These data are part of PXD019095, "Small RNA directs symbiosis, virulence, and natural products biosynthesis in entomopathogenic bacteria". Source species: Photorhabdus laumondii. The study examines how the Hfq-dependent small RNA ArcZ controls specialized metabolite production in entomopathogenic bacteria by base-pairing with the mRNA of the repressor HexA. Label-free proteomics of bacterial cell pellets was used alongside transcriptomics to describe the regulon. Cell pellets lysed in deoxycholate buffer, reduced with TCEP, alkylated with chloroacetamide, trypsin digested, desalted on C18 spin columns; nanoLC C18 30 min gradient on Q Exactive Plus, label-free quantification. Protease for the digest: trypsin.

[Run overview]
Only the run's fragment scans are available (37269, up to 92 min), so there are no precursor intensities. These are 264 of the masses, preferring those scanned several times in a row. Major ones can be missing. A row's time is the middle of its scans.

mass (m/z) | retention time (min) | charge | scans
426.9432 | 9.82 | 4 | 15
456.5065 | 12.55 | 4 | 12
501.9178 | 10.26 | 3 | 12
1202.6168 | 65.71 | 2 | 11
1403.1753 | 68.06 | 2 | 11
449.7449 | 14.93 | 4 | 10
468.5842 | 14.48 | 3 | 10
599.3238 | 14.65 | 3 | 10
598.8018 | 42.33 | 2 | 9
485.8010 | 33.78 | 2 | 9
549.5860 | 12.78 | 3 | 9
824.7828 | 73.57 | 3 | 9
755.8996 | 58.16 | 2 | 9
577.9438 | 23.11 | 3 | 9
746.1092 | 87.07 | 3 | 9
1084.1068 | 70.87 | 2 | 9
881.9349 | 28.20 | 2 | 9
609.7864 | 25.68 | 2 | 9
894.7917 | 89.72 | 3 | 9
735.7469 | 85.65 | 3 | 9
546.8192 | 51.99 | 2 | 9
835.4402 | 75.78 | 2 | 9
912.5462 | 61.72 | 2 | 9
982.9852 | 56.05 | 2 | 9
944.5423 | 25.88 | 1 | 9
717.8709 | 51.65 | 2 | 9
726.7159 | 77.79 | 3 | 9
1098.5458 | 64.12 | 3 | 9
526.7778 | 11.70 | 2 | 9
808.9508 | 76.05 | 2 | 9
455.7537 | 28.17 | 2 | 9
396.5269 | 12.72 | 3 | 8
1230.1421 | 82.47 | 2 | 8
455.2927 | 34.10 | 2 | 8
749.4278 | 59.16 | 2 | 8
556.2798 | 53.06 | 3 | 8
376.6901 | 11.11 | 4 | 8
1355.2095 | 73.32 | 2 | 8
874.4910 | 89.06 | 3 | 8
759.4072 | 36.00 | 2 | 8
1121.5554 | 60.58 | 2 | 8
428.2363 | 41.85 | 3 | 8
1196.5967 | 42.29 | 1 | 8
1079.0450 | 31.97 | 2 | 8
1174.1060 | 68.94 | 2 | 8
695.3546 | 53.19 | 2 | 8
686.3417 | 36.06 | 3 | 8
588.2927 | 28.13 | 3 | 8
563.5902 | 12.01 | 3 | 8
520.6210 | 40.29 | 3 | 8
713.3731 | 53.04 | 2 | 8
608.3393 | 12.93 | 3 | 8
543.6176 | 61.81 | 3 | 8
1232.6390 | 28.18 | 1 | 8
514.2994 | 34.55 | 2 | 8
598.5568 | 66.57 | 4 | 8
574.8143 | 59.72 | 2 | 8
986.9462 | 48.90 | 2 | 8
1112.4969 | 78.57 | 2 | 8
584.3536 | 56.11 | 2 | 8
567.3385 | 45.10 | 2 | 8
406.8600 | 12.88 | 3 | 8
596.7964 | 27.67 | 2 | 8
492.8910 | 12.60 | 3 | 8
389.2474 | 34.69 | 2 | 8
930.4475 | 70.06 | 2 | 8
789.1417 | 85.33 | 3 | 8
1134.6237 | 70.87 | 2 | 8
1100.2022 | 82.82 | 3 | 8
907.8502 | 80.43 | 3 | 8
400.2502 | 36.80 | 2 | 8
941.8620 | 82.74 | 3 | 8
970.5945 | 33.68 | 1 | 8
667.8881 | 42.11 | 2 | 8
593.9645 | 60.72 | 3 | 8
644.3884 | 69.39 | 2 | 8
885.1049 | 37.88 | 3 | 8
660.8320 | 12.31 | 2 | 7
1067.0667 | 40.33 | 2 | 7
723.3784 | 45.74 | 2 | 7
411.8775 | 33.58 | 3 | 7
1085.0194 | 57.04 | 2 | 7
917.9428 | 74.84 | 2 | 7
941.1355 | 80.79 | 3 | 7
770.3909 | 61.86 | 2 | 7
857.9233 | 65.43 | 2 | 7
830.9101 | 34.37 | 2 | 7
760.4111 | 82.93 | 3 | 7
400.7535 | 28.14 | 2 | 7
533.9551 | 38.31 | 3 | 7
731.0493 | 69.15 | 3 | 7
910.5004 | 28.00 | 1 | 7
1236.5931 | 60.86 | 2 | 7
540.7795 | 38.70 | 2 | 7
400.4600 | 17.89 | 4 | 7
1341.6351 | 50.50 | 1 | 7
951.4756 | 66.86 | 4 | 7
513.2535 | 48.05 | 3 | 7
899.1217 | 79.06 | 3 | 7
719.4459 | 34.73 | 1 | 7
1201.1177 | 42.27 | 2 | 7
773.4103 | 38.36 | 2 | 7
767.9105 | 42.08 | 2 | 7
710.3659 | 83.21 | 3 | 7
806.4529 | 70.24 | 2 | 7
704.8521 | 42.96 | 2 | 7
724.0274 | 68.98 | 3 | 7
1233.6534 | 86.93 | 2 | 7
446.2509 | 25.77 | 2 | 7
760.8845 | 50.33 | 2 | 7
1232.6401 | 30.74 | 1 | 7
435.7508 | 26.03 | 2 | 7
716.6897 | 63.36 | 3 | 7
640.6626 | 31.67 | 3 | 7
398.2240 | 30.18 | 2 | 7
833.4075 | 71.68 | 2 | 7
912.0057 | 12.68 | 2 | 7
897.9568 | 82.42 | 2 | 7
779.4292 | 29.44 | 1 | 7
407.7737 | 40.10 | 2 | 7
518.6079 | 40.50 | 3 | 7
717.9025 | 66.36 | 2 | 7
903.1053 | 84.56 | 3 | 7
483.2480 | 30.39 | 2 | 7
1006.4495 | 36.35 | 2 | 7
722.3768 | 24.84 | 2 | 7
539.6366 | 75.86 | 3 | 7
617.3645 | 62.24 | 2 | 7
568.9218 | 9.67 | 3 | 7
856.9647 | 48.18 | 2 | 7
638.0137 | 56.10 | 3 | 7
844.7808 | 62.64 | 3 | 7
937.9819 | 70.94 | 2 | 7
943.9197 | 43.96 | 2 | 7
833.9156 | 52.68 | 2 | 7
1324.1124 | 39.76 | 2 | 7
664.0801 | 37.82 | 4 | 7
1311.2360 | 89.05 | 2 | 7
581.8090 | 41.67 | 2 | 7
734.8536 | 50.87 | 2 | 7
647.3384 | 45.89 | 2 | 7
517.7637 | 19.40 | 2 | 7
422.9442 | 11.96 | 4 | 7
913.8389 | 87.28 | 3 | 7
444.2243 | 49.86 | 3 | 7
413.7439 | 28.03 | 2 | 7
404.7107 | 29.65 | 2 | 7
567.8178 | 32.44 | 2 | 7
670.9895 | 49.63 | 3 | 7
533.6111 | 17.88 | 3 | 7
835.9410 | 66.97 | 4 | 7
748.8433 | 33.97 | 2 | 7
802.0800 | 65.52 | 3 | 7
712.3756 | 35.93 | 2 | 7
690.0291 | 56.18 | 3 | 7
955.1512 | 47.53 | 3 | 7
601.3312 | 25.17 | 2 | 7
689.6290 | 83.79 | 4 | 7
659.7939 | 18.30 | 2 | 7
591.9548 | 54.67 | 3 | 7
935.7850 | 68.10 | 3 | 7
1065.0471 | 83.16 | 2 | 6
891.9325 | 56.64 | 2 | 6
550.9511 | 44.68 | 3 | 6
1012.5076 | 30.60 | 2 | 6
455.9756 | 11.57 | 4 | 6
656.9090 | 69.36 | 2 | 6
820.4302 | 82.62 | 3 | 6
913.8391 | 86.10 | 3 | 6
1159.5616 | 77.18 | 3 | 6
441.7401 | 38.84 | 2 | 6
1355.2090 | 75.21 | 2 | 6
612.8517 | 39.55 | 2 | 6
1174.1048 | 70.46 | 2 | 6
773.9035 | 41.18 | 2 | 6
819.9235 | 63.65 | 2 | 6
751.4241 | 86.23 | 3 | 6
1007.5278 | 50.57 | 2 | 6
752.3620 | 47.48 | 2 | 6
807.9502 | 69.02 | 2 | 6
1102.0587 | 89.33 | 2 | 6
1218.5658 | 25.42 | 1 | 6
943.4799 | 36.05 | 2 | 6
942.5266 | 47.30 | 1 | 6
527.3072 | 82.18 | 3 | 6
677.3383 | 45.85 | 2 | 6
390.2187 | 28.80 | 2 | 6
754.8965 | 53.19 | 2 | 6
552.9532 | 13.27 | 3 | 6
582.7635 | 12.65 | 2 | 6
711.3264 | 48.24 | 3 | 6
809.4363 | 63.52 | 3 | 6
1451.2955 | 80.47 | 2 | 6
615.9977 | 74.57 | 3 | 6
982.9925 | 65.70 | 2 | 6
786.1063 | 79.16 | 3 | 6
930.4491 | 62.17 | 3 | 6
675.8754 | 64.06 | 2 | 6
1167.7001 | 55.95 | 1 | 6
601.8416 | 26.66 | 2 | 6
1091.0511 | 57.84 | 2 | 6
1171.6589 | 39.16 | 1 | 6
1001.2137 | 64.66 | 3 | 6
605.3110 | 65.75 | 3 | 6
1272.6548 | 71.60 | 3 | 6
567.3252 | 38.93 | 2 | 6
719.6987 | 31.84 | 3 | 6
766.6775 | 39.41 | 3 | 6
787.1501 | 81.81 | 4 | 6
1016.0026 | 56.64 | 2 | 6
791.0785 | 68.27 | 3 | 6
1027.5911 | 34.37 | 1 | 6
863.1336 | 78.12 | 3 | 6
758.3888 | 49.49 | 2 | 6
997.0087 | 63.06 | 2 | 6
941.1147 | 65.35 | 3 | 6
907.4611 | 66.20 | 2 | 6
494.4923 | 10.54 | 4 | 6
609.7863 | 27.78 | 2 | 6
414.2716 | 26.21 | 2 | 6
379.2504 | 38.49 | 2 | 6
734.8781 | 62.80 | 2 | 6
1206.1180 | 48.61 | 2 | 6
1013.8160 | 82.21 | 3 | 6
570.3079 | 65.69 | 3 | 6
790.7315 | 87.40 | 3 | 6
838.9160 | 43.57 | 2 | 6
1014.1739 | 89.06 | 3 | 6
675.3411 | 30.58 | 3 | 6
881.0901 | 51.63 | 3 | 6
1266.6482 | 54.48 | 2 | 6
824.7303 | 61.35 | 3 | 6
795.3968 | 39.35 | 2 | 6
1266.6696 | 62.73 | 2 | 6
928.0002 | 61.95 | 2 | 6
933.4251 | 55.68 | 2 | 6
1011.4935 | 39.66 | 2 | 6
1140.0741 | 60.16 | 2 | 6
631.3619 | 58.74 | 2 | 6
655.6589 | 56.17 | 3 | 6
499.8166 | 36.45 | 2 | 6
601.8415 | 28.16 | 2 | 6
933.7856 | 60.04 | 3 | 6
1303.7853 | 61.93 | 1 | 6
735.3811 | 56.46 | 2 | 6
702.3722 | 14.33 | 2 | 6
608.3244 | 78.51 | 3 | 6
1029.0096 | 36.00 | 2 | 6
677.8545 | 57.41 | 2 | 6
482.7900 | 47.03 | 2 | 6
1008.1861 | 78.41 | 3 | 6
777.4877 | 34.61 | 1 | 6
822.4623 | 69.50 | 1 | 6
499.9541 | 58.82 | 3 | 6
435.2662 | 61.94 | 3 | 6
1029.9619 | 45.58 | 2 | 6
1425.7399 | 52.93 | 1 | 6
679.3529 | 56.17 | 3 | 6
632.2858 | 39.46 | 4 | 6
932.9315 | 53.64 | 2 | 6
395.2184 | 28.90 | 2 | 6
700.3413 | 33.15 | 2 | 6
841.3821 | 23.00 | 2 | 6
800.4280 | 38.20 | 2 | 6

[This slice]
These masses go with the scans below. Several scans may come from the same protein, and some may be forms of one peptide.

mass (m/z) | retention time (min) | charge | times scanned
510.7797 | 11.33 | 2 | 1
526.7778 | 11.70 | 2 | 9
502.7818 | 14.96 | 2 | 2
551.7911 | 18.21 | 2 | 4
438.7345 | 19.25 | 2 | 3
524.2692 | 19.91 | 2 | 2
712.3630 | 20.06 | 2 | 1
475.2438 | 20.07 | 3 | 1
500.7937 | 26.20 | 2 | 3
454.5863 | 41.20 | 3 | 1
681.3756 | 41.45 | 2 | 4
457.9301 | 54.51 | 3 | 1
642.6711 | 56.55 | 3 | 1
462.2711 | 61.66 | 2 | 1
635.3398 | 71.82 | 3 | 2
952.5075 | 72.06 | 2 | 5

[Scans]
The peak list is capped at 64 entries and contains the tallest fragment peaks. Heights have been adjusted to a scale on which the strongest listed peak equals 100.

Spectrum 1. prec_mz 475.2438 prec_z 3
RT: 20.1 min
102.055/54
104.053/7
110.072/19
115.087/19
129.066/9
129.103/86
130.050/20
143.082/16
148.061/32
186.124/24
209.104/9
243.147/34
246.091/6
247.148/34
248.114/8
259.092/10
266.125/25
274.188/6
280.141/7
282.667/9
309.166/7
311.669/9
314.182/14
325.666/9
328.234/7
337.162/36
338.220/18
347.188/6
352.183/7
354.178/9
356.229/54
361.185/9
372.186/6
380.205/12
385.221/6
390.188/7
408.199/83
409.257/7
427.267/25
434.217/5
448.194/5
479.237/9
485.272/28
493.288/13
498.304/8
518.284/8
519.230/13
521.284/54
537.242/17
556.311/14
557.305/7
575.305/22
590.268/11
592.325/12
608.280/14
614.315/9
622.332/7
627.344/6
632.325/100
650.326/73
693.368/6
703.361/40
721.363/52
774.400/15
Putative peptide: GAHAAIEAAGGKIEE
Assignment confidence: 0.99
Protein: Large ribosomal subunit protein uL15 (rplO, Q7MYH0)
Fragment ions:
102.055 imm E
110.072 imm H
115.087 int(AA-CO)
129.066 b2
130.050 y1-H2O
143.082 int(AA)
148.061 y1
186.124 int(GK)
209.104 int(AH)
243.147 int(GGK)
248.114 b3-H2O
259.092 y2-H2O
266.125 b3
280.141 int(AHA)
309.166 a4
314.182 int(AGGK)
325.666 b7++
337.162 b4
352.183 y7++
356.229 int(GGKI)
361.185 b8++
380.205 a5
390.188 y3
408.199 b5
493.288 a6
518.284 y4
521.284 b6
575.305 y5
614.315 y6-H2O
622.332 a7
632.325 y6
650.326 b7
693.368 a8
703.361 y7
721.363 b8
774.400 y8

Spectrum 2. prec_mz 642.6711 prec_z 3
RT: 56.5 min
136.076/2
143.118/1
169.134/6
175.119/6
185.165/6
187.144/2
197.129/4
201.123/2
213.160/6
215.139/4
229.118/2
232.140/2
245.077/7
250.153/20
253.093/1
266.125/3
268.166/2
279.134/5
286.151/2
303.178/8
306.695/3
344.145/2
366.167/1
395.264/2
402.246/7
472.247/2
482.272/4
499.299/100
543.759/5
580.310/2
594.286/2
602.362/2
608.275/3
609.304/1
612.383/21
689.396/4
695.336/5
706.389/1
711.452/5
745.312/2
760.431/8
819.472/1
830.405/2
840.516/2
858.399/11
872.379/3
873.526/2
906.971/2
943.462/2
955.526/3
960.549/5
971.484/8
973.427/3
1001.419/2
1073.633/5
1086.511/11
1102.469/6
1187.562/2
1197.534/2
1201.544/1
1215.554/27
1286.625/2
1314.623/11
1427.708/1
Putative peptide: ITLDHDYIDEVLPVAGR
Assignment confidence: 0.99
Protein: tRNA/tmRNA (uracil-C(5))-methyltransferase (trmA, Q7MAX6)
Fragment ions:
136.076 imm Y
175.119 y1
185.165 int(VL-CO)
187.144 a2
197.129 b2-H2O
201.123 int(LD-CO)
213.160 int(VL)
215.139 b2
229.118 int(LD)
232.140 y2
245.077 int(DE)
250.153 y5++
253.093 int(DH)
268.166 int(PVA)
286.151 y3-NH3
303.178 y3
306.695 y6++
344.145 int(DEV)
402.246 y4
482.272 y5-NH3
499.299 y5
543.759 b9++
580.310 b5
608.275 b10++
612.383 y6
695.336 b6
711.452 y7
830.405 a7
858.399 b7
955.526 y9
971.484 b8
1086.511 b9
1187.562 a10
1197.534 b10-H2O
1215.554 b10
1286.625 a11
1314.623 b11
1427.708 b12

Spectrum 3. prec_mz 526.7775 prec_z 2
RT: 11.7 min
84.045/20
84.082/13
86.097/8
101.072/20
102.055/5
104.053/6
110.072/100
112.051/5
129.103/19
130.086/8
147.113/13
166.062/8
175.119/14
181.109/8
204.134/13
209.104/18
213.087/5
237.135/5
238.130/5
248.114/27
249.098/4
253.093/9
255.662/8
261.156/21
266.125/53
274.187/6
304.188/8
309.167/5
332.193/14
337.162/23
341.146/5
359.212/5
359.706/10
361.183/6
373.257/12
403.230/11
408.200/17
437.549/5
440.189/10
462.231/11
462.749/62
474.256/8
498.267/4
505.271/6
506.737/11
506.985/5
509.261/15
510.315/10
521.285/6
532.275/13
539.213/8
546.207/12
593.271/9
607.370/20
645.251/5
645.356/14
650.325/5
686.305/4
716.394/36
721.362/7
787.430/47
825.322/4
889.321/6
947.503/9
Compared with scan 1, this peptide measures about 371.17 Da lighter. Recurring here: that scan's b3, b4, b5, b6, b7, b8 and b8++. Shifted by that mass: that scan's y4 to 147.113 (y1 here), y5 to 204.134 (y2 here), y6 to 261.156 (y3 here), y7 to 332.193 (y4 here), y8 to 403.230 (y5 here).
Putative peptide: GAHAAIEAAGGK
Assignment confidence: 0.99
Protein: Large ribosomal subunit protein uL15 (rplO, Q7MYH0)
Fragment ions:
84.045 imm E-H2O
84.082 imm K-NH3
86.097 imm L/I
101.072 a2
102.055 imm E
110.072 imm H
129.103 y1-H2O
130.086 y1-NH3
147.113 y1
181.109 int(AH-CO)
204.134 y2
209.104 int(AH)
238.130 a3
248.114 b3-H2O
261.156 y3
266.125 b3
309.167 a4
332.193 y4
337.162 b4
361.183 b8++
403.230 y5
408.200 b5
462.749 y10++
498.267 y11++
521.285 b6
532.275 y6
645.356 y7
650.325 b7
716.394 y8
721.362 b8
787.430 y9

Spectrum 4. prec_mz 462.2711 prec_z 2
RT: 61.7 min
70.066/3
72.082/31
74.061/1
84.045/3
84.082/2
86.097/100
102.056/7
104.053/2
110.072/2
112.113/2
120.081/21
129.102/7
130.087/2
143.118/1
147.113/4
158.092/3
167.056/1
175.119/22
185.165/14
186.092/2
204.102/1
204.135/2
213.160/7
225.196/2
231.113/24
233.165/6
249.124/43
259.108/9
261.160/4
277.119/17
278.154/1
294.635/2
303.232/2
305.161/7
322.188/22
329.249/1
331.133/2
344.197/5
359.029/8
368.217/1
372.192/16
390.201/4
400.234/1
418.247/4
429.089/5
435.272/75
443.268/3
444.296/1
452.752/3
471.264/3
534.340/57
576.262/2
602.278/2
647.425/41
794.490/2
Putative peptide: EFLVLFR
Assignment confidence: 0.99
Protein: HTH-type transcriptional regulator CueR (cueR, A0A6L9JRT4)
Fragment ions:
72.082 imm V
84.045 imm E-H2O
86.097 imm L/I
102.056 a1
120.081 imm F
158.092 y1-NH3
175.119 y1
185.165 int(LV-CO)
213.160 int(LV)
233.165 int(FL-CO)
249.124 a2
259.108 b2-H2O
261.160 int(FL)
277.119 b2
305.161 y2-NH3
322.188 y2
372.192 b3-H2O
390.201 b3
418.247 y3-NH3
435.272 y3
471.264 b4-H2O
534.340 y4
647.425 y5
794.490 y6

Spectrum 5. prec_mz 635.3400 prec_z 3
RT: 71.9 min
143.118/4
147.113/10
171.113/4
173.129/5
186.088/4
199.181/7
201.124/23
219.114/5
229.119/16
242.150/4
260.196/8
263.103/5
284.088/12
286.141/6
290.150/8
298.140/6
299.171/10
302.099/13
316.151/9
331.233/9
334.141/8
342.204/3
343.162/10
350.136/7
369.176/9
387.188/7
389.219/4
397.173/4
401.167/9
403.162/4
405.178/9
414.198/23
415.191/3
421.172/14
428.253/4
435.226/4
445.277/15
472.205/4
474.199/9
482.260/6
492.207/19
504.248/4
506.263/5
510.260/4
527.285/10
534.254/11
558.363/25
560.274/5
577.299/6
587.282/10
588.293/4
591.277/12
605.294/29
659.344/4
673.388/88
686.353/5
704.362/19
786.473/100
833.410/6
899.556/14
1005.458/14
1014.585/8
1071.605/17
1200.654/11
Putative peptide: LSDFAAVEGDIIDLNALK
Assignment confidence: 0.99
Protein: Large ribosomal subunit protein uL15 (rplO, Q7MYH0)
Fragment ions:
143.118 int(AV-CO)
147.113 y1
171.113 int(AV)
173.129 a2
186.088 int(NA)
201.124 b2
219.114 int(FA)
229.119 int(VE)
242.150 int(AAV)
260.196 y2
263.103 int(DF)
284.088 int(EGD-H2O)
286.141 int(VEG)
290.150 int(FAA)
298.140 b3-H2O
299.171 int(LNA)
302.099 int(EGD)
316.151 b3
331.233 y3
334.141 int(DFA)
342.204 int(DII)
343.162 int(DLN)
350.136 int(SDF)
389.219 int(FAAV)
401.167 int(VEGD)
405.178 int(DFAA)
414.198 int(DLNA)
421.172 int(SDFA)
428.253 y4-NH3
445.277 y4
506.263 a5
534.254 b5
558.363 y5
577.299 a6
587.282 b6-H2O
588.293 b6-H2O isotope
605.294 b6
673.388 y6
686.353 b7-H2O
704.362 b7
786.473 y7
833.410 b8
899.556 y8
1005.458 b10
1014.585 y9
1071.605 y10
1200.654 y11

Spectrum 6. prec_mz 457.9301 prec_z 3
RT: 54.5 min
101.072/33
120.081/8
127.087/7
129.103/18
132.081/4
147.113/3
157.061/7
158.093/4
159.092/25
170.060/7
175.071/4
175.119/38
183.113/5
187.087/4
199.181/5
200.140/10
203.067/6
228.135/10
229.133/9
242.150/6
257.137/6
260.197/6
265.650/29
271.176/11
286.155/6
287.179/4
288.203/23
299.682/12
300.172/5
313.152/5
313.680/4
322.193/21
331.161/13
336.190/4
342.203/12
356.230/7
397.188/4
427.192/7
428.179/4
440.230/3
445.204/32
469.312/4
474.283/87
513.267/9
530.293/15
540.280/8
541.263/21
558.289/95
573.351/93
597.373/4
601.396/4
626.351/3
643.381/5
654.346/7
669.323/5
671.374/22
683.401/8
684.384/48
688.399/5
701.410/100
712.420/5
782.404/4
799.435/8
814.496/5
Putative peptide: SDKNILQVWLR
Assignment confidence: 0.90
Fragment ions:
101.072 imm Q
158.093 y1-NH3
159.092 imm W
175.071 a2
175.119 y1
200.140 int(NI-CO)
203.067 b2
228.135 int(NI)
229.133 y3-NH3++
242.150 int(LQ)
271.176 y2-NH3
286.155 int(VW)
287.179 y4++
288.203 y2
300.172 int(WL)
313.152 b3-H2O
331.161 b3
336.190 b6++
356.230 int(KNI)
427.192 b4-H2O
428.179 b4-NH3
445.204 b4
469.312 int(KNIL)
474.283 y3
530.293 a5
540.280 b5-H2O
541.263 b5-NH3
558.289 b5
573.351 y4
643.381 a6
654.346 b6-NH3
671.374 b6
684.384 y5-NH3
701.410 y5
782.404 b7-NH3
799.435 b7
814.496 y6

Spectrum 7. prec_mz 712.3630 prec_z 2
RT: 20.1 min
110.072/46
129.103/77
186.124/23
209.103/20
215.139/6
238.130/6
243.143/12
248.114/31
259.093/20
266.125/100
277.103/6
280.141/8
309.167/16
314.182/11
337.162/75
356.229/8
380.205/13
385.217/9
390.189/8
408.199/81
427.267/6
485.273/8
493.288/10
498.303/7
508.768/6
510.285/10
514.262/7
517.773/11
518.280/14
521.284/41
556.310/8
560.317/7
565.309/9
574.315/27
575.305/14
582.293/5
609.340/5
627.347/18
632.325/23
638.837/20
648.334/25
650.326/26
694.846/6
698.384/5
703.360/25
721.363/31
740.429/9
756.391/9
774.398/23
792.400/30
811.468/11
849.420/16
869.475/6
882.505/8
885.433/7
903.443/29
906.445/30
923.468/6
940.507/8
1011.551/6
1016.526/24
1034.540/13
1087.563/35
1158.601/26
The same neutral mass as scan 1, at another charge and at about the same time. Recurring here: that scan's b7, b8, y3, y4, y5, y6, y7 and y8.
Putative peptide: GAHAAIEAAGGKIEE
Assignment confidence: 0.99
Protein: Large ribosomal subunit protein uL15 (rplO, Q7MYH0)
Fragment ions:
110.072 imm H
186.124 int(GK)
209.103 int(AH)
238.130 a3
243.143 int(GGK)
248.114 b3-H2O
259.093 y2-H2O
266.125 b3
277.103 y2
280.141 int(AHA)
309.167 a4
314.182 int(AGGK)
337.162 b4
356.229 int(GGKI)
380.205 a5
390.189 y3
408.199 b5
493.288 a6
508.768 y10++
517.773 b12++
518.280 y4
521.284 b6
565.309 b13-H2O++
574.315 b13++
575.305 y5
632.325 y6
638.837 b14++
648.334 y13++
650.326 b7
703.360 y7
721.363 b8
756.391 y8-H2O
774.398 y8
792.400 b9
849.420 b10
885.433 y9-H2O
903.443 y9
906.445 b11
1016.526 y10
1034.540 b12
1087.563 y11
1158.601 y12

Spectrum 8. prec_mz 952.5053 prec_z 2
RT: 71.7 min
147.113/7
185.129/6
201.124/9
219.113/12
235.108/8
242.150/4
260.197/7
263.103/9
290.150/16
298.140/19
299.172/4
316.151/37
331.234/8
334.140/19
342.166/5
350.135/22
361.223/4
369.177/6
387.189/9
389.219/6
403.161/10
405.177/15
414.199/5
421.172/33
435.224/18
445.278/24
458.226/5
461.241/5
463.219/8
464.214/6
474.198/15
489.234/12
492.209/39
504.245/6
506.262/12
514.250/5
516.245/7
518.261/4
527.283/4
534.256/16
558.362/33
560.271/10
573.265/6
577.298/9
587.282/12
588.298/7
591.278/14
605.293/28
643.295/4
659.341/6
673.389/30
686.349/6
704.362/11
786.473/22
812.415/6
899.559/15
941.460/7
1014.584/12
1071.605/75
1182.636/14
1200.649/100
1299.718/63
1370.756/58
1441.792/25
Same neutral mass as scan 5, at another charge and at about the same time. Recurring here: scan 5's y4, y5, y6, y7, y8, y9, y10 and y11.
Putative peptide: LSDFAAVEGDIIDLNALK
Assignment confidence: 0.99
Protein: Large ribosomal subunit protein uL15 (rplO, Q7MYH0)
Fragment ions:
147.113 y1
185.129 int(AL)
201.124 b2
219.113 int(FA)
235.108 int(DF-CO)
242.150 int(AAV)
260.197 y2
263.103 int(DF)
290.150 int(FAA)
298.140 b3-H2O
299.172 int(LNA)
316.151 b3
331.234 y3
334.140 int(DFA)
350.135 int(SDF)
389.219 int(FAAV)
405.177 int(DFAA)
414.199 int(DLNA)
421.172 int(SDFA)
435.224 a4
445.278 y4
463.219 b4
506.262 a5
516.245 b5-H2O
534.256 b5
558.362 y5
577.298 a6
587.282 b6-H2O
605.293 b6
673.389 y6
686.349 b7-H2O
704.362 b7
786.473 y7
899.559 y8
1014.584 y9
1071.605 y10
1182.636 y11-H2O
1200.649 y11
1299.718 y12
1370.756 y13
1441.792 y14

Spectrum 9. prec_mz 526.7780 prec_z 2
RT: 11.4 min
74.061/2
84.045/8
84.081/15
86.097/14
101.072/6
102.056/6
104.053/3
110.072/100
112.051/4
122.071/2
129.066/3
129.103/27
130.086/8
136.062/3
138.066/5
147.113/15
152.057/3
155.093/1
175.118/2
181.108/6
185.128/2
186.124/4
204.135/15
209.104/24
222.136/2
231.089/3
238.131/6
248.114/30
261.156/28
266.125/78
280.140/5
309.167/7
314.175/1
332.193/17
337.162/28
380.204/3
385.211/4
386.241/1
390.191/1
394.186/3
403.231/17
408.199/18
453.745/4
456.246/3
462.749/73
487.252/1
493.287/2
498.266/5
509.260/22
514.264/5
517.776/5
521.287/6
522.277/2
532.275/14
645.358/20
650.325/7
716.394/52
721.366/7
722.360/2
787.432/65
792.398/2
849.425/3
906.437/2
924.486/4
Same precursor as scan 3 and at about the same time. Shared peaks include scan 3's y4, y5, y6, y7, y8, y9, y10++ and y11++.
Putative peptide: GAHAAIEAAGGK
Assignment confidence: 0.99
Protein: Large ribosomal subunit protein uL15 (rplO, Q7MYH0)
Fragment ions:
84.045 imm E-H2O
84.081 imm K-NH3
86.097 imm L/I
101.072 a2
102.056 imm E
110.072 imm H
129.066 b2
129.103 y1-H2O
130.086 y1-NH3
147.113 y1
181.108 int(AH-CO)
185.128 int(AI)
186.124 y2-H2O
204.135 y2
209.104 int(AH)
238.131 a3
248.114 b3-H2O
261.156 y3
266.125 b3
280.140 int(AHA)
309.167 a4
314.175 y7-H2O++
332.193 y4
337.162 b4
380.204 a5
385.211 y9-H2O++
390.191 b5-H2O
403.231 y5
408.199 b5
453.745 y10-H2O++
462.749 y10++
493.287 a6
498.266 y11++
514.264 y6-H2O
517.776 precursor-H2O++
521.287 b6
532.275 y6
645.358 y7
650.325 b7
716.394 y8
721.366 b8
722.360 b8 isotope
787.432 y9
792.398 b9
849.425 b10
906.437 b11
924.486 y10

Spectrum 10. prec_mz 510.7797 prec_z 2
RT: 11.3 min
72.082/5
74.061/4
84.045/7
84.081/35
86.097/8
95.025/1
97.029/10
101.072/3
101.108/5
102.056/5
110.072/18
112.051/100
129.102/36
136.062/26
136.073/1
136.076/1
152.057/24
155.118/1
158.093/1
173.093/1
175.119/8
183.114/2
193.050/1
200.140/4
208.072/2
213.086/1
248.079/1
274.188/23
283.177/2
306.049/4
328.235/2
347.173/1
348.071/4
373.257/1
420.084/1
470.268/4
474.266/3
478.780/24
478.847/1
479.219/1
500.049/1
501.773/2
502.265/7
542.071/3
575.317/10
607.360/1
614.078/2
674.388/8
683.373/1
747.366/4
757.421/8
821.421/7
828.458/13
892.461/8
Putative peptide: KAM(+15.99)VTAEVR
Assignment confidence: 0.99
Protein: Large ribosomal subunit protein uL15 (rplO, Q7MYH0)
Fragment ions:
72.082 imm V
74.061 imm T
84.045 imm E-H2O
84.081 imm K-NH3
101.108 a1
102.056 imm E
158.093 y1-NH3
175.119 y1
183.114 b2-NH3
200.140 b2
274.188 y2
283.177 b3-CH4SO
347.173 b3
474.266 y4
478.780 precursor-CH4SO++
501.773 precursor-H2O++
502.265 precursor-NH3++
575.317 y5
674.388 y6
683.373 b7-CH4SO
747.366 b7
757.421 y7-CH4SO
821.421 y7
828.458 y8-CH4SO
892.461 y8

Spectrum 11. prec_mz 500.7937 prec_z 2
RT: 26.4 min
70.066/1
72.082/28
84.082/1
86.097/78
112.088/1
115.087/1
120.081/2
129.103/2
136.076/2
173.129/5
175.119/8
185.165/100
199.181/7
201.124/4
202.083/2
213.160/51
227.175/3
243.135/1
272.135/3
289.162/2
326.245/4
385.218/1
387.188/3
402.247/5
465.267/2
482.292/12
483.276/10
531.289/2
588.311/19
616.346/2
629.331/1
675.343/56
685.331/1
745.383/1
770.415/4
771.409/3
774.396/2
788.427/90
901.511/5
Putative peptide: VILSGEINR
Assignment confidence: 0.99
Protein: Large ribosomal subunit protein uL15 (rplO, Q7MYH0)
Fragment ions:
72.082 imm V
86.097 imm L/I
112.088 imm R-NH3
173.129 int(LS-CO)
175.119 y1
185.165 a2
199.181 int(IL-CO)
201.124 int(LS)
213.160 b2
227.175 int(IL)
243.135 int(EI)
272.135 y2-NH3
289.162 y2
326.245 b3
385.218 y3-NH3
387.188 int(LSGE)
402.247 y3
531.289 y4
588.311 y5
675.343 y6
770.415 y7-H2O
771.409 y7-H2O isotope
788.427 y7
901.511 y8

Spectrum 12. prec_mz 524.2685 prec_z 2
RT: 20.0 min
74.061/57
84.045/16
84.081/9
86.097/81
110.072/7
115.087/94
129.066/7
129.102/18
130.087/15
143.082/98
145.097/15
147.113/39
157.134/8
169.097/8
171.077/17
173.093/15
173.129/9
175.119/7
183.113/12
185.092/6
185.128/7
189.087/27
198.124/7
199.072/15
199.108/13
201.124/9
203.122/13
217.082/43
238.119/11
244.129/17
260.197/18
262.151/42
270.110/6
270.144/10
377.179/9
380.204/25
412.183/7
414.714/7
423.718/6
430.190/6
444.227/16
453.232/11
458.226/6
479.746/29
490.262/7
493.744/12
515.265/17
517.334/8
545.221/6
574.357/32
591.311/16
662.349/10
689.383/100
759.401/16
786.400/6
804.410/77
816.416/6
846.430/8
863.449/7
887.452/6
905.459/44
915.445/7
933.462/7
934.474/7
Putative peptide: NEAWTWLK
Assignment confidence: 0.80
Next best: other (prob. 0.20)
Protein: Photorhabdus luminescens subsp. laumondii TTO1 complete genome segment 11/17 (plu3210, Q7N281), if the peptide is right
Fragment ions:
74.061 imm T
84.045 imm E-H2O
84.081 imm K-NH3
86.097 imm L/I
129.102 y1-H2O
130.087 y1-NH3
147.113 y1
260.197 y2
458.226 y7-H2O++
515.265 precursor-H2O++
786.400 y6-H2O
804.410 y6
915.445 y7-H2O
933.462 y7
934.474 y7 isotope

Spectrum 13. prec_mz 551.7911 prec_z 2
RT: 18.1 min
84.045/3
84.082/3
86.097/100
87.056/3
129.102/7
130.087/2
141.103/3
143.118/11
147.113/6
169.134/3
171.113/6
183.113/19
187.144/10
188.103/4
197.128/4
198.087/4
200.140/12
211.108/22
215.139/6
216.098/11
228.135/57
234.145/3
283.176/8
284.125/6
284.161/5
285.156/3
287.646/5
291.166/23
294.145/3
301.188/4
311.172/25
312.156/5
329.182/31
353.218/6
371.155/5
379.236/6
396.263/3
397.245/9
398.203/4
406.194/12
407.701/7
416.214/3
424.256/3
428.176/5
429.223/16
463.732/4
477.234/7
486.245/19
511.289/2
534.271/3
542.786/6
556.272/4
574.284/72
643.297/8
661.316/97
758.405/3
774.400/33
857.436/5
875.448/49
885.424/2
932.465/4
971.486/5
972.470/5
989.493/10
Putative peptide: LNTLSPADGSK
Assignment confidence: 0.99
Protein: Large ribosomal subunit protein uL15 (rplO, Q7MYH0)
Fragment ions:
84.082 imm K-NH3
86.097 imm L/I
87.056 imm N
129.102 y1-H2O
130.087 y1-NH3
147.113 y1
187.144 int(TL-CO)
188.103 int(NT-CO)
197.128 int(TL-H2O)
198.087 int(NT-H2O)
200.140 a2
211.108 b2-NH3
215.139 int(TL)
216.098 int(NT)
228.135 b2
234.145 y2
284.125 int(PAD)
287.646 y6++
291.166 y3
301.188 a3
311.172 b3-H2O
312.156 b3-NH3
329.182 b3
371.155 int(SPAD)
406.194 y4
416.214 int(NTLS)
424.256 b4-H2O
428.176 int(PADGS)
429.223 y9-H2O++
477.234 y5
486.245 y10-H2O++
511.289 b5-H2O
542.786 precursor-H2O++
556.272 y6-H2O
574.284 y6
661.316 y7
774.400 y8
857.436 y9-H2O
875.448 y9
971.486 y10-H2O
972.470 y10-NH3
989.493 y10

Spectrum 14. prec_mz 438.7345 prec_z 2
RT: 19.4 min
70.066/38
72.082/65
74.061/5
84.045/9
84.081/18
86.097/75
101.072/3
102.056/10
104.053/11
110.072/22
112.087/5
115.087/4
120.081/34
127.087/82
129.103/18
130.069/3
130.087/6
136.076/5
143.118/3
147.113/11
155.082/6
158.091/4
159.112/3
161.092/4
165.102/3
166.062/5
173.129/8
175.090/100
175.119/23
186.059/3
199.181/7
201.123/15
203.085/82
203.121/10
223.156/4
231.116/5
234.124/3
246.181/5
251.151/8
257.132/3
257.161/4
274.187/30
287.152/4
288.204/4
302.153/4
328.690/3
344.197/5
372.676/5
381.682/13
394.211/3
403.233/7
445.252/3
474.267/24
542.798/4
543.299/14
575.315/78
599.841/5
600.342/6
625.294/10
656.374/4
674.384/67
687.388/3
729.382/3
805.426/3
Against scan 10, the neutral mass is about 144.09 Da lighter. Recurring here: scan 10's y1, y2, y4, y5 and y6. Shifted by that mass: that scan's b3 to 203.085 (b2 here).
Putative peptide: AMVTAEVR
Assignment confidence: 0.99
Protein: Large ribosomal subunit protein uL15 (rplO, Q7MYH0)
Fragment ions:
72.082 imm V
74.061 imm T
84.045 imm E-H2O
102.056 imm E
104.053 imm M
112.087 imm R-NH3
158.091 y1-NH3
173.129 int(VT-CO)
175.090 a2
175.119 y1
201.123 int(VT)
203.085 b2
203.121 int(MV-CO)
231.116 int(MV)
257.161 y2-NH3
274.187 y2
302.153 b3
328.690 y6-H2O++
394.211 y7-H2O++
403.233 y3
474.267 y4
575.315 y5
656.374 y6-H2O
674.384 y6
805.426 y7

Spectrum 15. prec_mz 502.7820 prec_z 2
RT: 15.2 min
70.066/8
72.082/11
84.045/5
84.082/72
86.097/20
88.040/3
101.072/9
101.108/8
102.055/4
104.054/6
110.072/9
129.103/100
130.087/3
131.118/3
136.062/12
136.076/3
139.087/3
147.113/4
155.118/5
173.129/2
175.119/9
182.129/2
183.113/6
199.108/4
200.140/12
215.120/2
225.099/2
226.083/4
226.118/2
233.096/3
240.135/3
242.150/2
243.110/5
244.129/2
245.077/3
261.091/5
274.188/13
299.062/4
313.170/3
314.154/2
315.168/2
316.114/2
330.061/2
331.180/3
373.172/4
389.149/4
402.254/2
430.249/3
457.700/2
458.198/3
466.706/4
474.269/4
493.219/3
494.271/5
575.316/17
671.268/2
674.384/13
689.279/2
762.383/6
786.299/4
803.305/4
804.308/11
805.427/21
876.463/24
Compared with scan 10, this peptide measures about 16.00 Da lighter. Shared peaks include scan 10's b2, y1, y2, y4, y5 and y6. Shifted by that mass: that scan's b3 to 331.180, y7 to 805.427, y8 to 876.463.
Putative peptide: KAMVTAEVR
Assignment confidence: 0.99
Protein: Large ribosomal subunit protein uL15 (rplO, Q7MYH0)
Fragment ions:
72.082 imm V
84.045 imm E-H2O
84.082 imm K-NH3
101.108 a1
102.055 imm E
104.054 imm M
175.119 y1
182.129 b2-H2O
183.113 b2-NH3
200.140 b2
274.188 y2
313.170 b3-H2O
314.154 b3-NH3
331.180 b3
402.254 a4
430.249 b4
474.269 y4
494.271 precursor-NH3++
575.316 y5
674.384 y6
805.427 y7
876.463 y8

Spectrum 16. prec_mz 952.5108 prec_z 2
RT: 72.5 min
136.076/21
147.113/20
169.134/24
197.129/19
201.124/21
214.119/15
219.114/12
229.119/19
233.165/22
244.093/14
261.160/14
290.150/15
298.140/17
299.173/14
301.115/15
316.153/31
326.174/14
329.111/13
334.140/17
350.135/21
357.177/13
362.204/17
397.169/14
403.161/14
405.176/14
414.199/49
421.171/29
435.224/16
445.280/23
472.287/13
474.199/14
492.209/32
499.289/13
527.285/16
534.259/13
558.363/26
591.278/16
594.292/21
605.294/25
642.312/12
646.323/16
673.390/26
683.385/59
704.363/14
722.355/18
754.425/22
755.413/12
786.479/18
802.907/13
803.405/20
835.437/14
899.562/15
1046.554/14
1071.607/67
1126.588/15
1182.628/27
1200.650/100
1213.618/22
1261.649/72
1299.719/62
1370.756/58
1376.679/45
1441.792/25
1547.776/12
The same neutral mass as scan 5, at another charge. The peaks in common include that scan's y1, y4, y5, y6, y7, y8, y10 and y11.
Putative peptide: LSDFAAVEGDIIDLNALK
Assignment confidence: 0.90
Protein: Large ribosomal subunit protein uL15 (rplO, Q7MYH0)
Fragment ions:
147.113 y1
201.124 b2
219.114 int(FA)
229.119 int(VE)
290.150 int(FAA)
298.140 b3-H2O
299.173 int(LNA)
316.153 b3
334.140 int(DFA)
350.135 int(SDF)
357.177 int(AVEG)
405.176 int(DFAA)
414.199 int(DLNA)
421.171 int(SDFA)
445.280 y4
534.259 b5
558.363 y5
605.294 b6
673.390 y6
704.363 b7
786.479 y7
899.562 y8
1071.607 y10
1200.650 y11
1213.618 b12-H2O
1299.719 y12
1370.756 y13
1441.792 y14

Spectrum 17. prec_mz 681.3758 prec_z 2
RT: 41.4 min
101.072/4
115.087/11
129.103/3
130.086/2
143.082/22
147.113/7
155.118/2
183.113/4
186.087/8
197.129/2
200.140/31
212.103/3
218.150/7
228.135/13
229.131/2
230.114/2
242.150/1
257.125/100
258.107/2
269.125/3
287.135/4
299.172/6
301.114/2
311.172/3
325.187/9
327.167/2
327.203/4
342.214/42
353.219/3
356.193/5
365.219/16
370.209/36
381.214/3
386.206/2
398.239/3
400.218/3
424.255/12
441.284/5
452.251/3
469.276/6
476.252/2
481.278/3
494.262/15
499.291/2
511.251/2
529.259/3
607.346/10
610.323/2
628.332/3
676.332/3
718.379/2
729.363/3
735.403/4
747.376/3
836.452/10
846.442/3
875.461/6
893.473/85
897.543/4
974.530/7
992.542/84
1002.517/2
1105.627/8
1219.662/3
Putative peptide: AANIVGTQIEFAK
Assignment confidence: 0.99
Protein: Large ribosomal subunit protein uL15 (rplO, Q7MYH0)
Fragment ions:
101.072 imm Q
115.087 a2
129.103 y1-H2O
130.086 y1-NH3
143.082 b2
147.113 y1
186.087 int(AN)
200.140 y2-H2O
212.103 int(TQ-H2O)
218.150 y2
228.135 int(NI)
229.131 a3
230.114 int(TQ)
242.150 int(QI)
257.125 b3
269.125 int(GTQ-H2O)
287.135 int(GTQ)
299.172 int(ANI)
327.203 int(NIV)
342.214 a4
365.219 y3
370.209 b4
386.206 int(VGTQ)
398.239 int(ANIV)
400.218 int(GTQI)
441.284 a5
452.251 b5-NH3
469.276 b5
476.252 y4-H2O
494.262 y4
607.346 y5
718.379 y6-NH3
735.403 y6
836.452 y7
875.461 y8-H2O
893.473 y8
974.530 y9-H2O
992.542 y9
1105.627 y10
1219.662 y11

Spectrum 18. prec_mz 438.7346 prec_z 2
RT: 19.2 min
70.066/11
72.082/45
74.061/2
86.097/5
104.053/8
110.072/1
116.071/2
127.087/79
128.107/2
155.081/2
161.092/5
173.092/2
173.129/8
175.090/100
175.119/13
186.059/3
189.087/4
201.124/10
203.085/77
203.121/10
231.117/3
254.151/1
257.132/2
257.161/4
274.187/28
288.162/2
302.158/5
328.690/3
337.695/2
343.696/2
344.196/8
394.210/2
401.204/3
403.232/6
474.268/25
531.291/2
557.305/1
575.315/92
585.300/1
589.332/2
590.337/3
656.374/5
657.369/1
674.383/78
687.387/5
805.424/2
Same precursor as scan 14 and at about the same time. Shared peaks include scan 14's b2, y1, y2, y3, y4, y5, y6 and y7.
Putative peptide: AMVTAEVR
Assignment confidence: 0.99
Protein: Large ribosomal subunit protein uL15 (rplO, Q7MYH0)
Fragment ions:
72.082 imm V
74.061 imm T
104.053 imm M
155.081 int(TA-H2O)
173.092 int(TA)
173.129 int(VT-CO)
175.090 a2
175.119 y1
201.124 int(VT)
203.085 b2
203.121 int(MV-CO)
231.117 int(MV)
257.161 y2-NH3
274.187 y2
288.162 y5++
328.690 y6-H2O++
337.695 y6++
394.210 y7-H2O++
401.204 int(VTAE)
403.232 y3
474.268 y4
557.305 y5-H2O
575.315 y5
656.374 y6-H2O
657.369 y6-H2O isotope
674.383 y6
805.424 y7

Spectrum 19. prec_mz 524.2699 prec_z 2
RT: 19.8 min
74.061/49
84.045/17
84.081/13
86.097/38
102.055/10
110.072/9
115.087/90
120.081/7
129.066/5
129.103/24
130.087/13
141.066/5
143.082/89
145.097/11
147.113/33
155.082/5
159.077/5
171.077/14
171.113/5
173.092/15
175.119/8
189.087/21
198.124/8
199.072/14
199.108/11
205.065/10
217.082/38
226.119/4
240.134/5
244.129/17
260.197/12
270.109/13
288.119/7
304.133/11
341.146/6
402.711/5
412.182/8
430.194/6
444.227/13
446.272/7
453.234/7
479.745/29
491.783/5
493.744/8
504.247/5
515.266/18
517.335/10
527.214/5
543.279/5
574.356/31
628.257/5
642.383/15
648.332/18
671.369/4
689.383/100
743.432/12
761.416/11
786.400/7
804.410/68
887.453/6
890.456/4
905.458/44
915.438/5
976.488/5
Putative peptide: NEAWTWLK
Assignment confidence: 0.70
Next best: other (prob. 0.30)
Protein: Photorhabdus luminescens subsp. laumondii TTO1 complete genome segment 11/17 (plu3210, Q7N281), if the peptide is right
Fragment ions:
74.061 imm T
84.045 imm E-H2O
84.081 imm K-NH3
86.097 imm L/I
102.055 imm E
129.103 y1-H2O
130.087 y1-NH3
147.113 y1
260.197 y2
402.711 y6++
446.272 y3
515.266 precursor-H2O++
786.400 y6-H2O
804.410 y6
915.438 y7-H2O
Likely also present: ASELSDGTLR, 2+, precursor 524.77. Ions: b2 159.077, y1 175.119, b3 288.119, y6 648.332, y7 761.416, y8 890.456

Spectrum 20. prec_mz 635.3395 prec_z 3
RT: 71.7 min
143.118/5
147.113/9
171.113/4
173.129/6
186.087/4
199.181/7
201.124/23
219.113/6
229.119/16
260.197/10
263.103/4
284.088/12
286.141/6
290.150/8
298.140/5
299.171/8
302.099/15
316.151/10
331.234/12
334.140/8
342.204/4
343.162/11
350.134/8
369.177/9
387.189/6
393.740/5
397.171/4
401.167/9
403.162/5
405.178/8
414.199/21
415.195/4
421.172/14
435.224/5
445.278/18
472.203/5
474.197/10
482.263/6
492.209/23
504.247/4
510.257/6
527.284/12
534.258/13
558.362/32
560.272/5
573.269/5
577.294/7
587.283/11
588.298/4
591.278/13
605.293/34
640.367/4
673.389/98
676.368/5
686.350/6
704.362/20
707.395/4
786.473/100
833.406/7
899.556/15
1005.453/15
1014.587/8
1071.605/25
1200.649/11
Same neutral mass as scan 8, at another charge and at about the same time. The peaks in common include that scan's y4, y5, y6, y7, y8, y9, y10 and y11.
Putative peptide: LSDFAAVEGDIIDLNALK
Assignment confidence: 0.99
Protein: Large ribosomal subunit protein uL15 (rplO, Q7MYH0)
Fragment ions:
143.118 int(AV-CO)
147.113 y1
171.113 int(AV)
173.129 a2
186.087 int(NA)
201.124 b2
219.113 int(FA)
229.119 int(VE)
260.197 y2
263.103 int(DF)
284.088 int(EGD-H2O)
286.141 int(VEG)
290.150 int(FAA)
298.140 b3-H2O
299.171 int(LNA)
302.099 int(EGD)
316.151 b3
331.234 y3
334.140 int(DFA)
342.204 int(DII)
343.162 int(DLN)
350.134 int(SDF)
393.740 y7++
401.167 int(VEGD)
405.178 int(DFAA)
414.199 int(DLNA)
415.195 int(DLNA) isotope
421.172 int(SDFA)
445.278 y4
534.258 b5
558.362 y5
577.294 a6
587.283 b6-H2O
605.293 b6
673.389 y6
676.368 a7
686.350 b7-H2O
704.362 b7
786.473 y7
833.406 b8
899.556 y8
1005.453 b10
1014.587 y9
1071.605 y10
1200.649 y11

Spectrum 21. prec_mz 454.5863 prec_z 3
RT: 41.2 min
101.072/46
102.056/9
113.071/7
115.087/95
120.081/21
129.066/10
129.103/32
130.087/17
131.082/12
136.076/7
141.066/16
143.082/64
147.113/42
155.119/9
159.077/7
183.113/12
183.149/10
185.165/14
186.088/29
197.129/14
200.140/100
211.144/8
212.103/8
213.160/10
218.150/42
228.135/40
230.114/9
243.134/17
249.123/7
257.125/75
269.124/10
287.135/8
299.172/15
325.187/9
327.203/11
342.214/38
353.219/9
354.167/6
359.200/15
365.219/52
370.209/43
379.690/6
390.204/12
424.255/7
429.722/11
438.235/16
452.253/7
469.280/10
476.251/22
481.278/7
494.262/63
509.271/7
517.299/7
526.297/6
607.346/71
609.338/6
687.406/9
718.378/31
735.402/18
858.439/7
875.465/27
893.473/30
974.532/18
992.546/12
The same neutral mass as scan 17, in a different charge state and at about the same time. The peaks in common include scan 17's y1, y2, y3, y4, y5, y6, y8 and y9.
Putative peptide: AANIVGTQIEFAK
Assignment confidence: 0.99
Protein: Large ribosomal subunit protein uL15 (rplO, Q7MYH0)
Fragment ions:
101.072 imm Q
102.056 imm E
115.087 a2
120.081 imm F
129.103 y1-H2O
130.087 y1-NH3
131.082 int(GT-CO)
141.066 int(GT-H2O)
143.082 b2
147.113 y1
159.077 int(GT)
183.113 y3++
185.165 int(IV-CO)
186.088 int(AN)
200.140 y2-H2O
212.103 int(TQ-H2O)
213.160 int(IV)
218.150 y2
228.135 int(NI)
230.114 int(TQ)
243.134 int(IE)
257.125 b3
269.124 int(GTQ-H2O)
287.135 int(GTQ)
299.172 int(ANI)
327.203 int(NIV)
342.214 a4
359.200 y6-H2O++
365.219 y3
370.209 b4
390.204 int(IEF)
438.235 y8-H2O++
452.253 b5-NH3
469.280 b5
476.251 y4-H2O
494.262 y4
509.271 b6-NH3
526.297 b6
607.346 y5
609.338 b7-H2O
718.378 y6-NH3
735.402 y6
875.465 y8-H2O
893.473 y8
974.532 y9-H2O
992.546 y9

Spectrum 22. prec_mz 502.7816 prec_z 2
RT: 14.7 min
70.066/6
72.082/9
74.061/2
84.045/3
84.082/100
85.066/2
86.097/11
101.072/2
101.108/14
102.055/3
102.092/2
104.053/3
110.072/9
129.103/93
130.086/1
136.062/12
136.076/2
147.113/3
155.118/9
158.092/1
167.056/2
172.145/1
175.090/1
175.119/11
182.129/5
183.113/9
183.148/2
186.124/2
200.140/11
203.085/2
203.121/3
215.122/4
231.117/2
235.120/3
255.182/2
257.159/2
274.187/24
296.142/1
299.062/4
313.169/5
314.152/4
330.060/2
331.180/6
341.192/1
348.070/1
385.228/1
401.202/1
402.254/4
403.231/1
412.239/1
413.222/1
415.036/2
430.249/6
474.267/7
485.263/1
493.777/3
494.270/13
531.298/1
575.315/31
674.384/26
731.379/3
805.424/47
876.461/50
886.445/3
The same precursor as scan 15 and at about the same time. The peaks in common include that scan's b4, y1, y2, y4, y5, y6, y7 and y8.
Putative peptide: KAMVTAEVR
Assignment confidence: 0.99
Protein: Large ribosomal subunit protein uL15 (rplO, Q7MYH0)
Fragment ions:
72.082 imm V
74.061 imm T
84.045 imm E-H2O
84.082 imm K-NH3
101.108 a1
102.055 imm E
104.053 imm M
158.092 y1-NH3
172.145 a2
175.090 int(AM-CO)
175.119 y1
182.129 b2-H2O
183.113 b2-NH3
200.140 b2
203.085 int(AM)
203.121 int(MV-CO)
231.117 int(MV)
257.159 y2-NH3
274.187 y2
313.169 b3-H2O
314.152 b3-NH3
331.180 b3
401.202 int(VTAE)
402.254 a4
403.231 y3
412.239 b4-H2O
413.222 b4-NH3
430.249 b4
474.267 y4
493.777 precursor-H2O++
494.270 precursor-NH3++
531.298 b5
575.315 y5
674.384 y6
731.379 b7
805.424 y7
876.461 y8

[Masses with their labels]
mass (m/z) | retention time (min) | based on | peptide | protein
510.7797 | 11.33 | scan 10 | KAM(+15.99)VTAEVR | rplO
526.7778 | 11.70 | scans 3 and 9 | GAHAAIEAAGGK | rplO
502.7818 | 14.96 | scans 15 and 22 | KAMVTAEVR | rplO
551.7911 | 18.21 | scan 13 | LNTLSPADGSK | rplO
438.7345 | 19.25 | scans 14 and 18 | AMVTAEVR | rplO
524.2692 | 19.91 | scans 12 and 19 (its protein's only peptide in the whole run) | NEAWTWLK (uncertain) | Photorhabdus luminescens subsp. laumondii TTO1 complete genome segment 11/17 (Q7N281), if the peptide is right (rests on one peptide)
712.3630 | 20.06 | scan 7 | GAHAAIEAAGGKIEE | rplO
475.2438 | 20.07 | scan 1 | GAHAAIEAAGGKIEE | rplO
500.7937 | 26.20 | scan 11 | VILSGEINR | rplO
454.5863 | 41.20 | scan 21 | AANIVGTQIEFAK | rplO
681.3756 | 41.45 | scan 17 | AANIVGTQIEFAK | rplO
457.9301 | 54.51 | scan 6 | SDKNILQVWLR | -
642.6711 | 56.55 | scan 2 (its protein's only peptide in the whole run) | ITLDHDYIDEVLPVAGR | trmA (rests on one peptide)
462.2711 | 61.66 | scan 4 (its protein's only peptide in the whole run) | EFLVLFR | cueR (rests on one peptide)
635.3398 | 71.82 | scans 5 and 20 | LSDFAAVEGDIIDLNALK | rplO
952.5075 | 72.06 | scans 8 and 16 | LSDFAAVEGDIIDLNALK | rplO

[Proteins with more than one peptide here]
- Scans 1, 3, 5, 7, 8, 9, 10, 11, 13, 14, 15, 16, 17, 18, 20, 21 and 22: 8 peptides of Large ribosomal subunit protein uL15 (rplO, Q7MYH0). These scans cover residues 3-13, 70-118 and 130-144 of its 144 residues.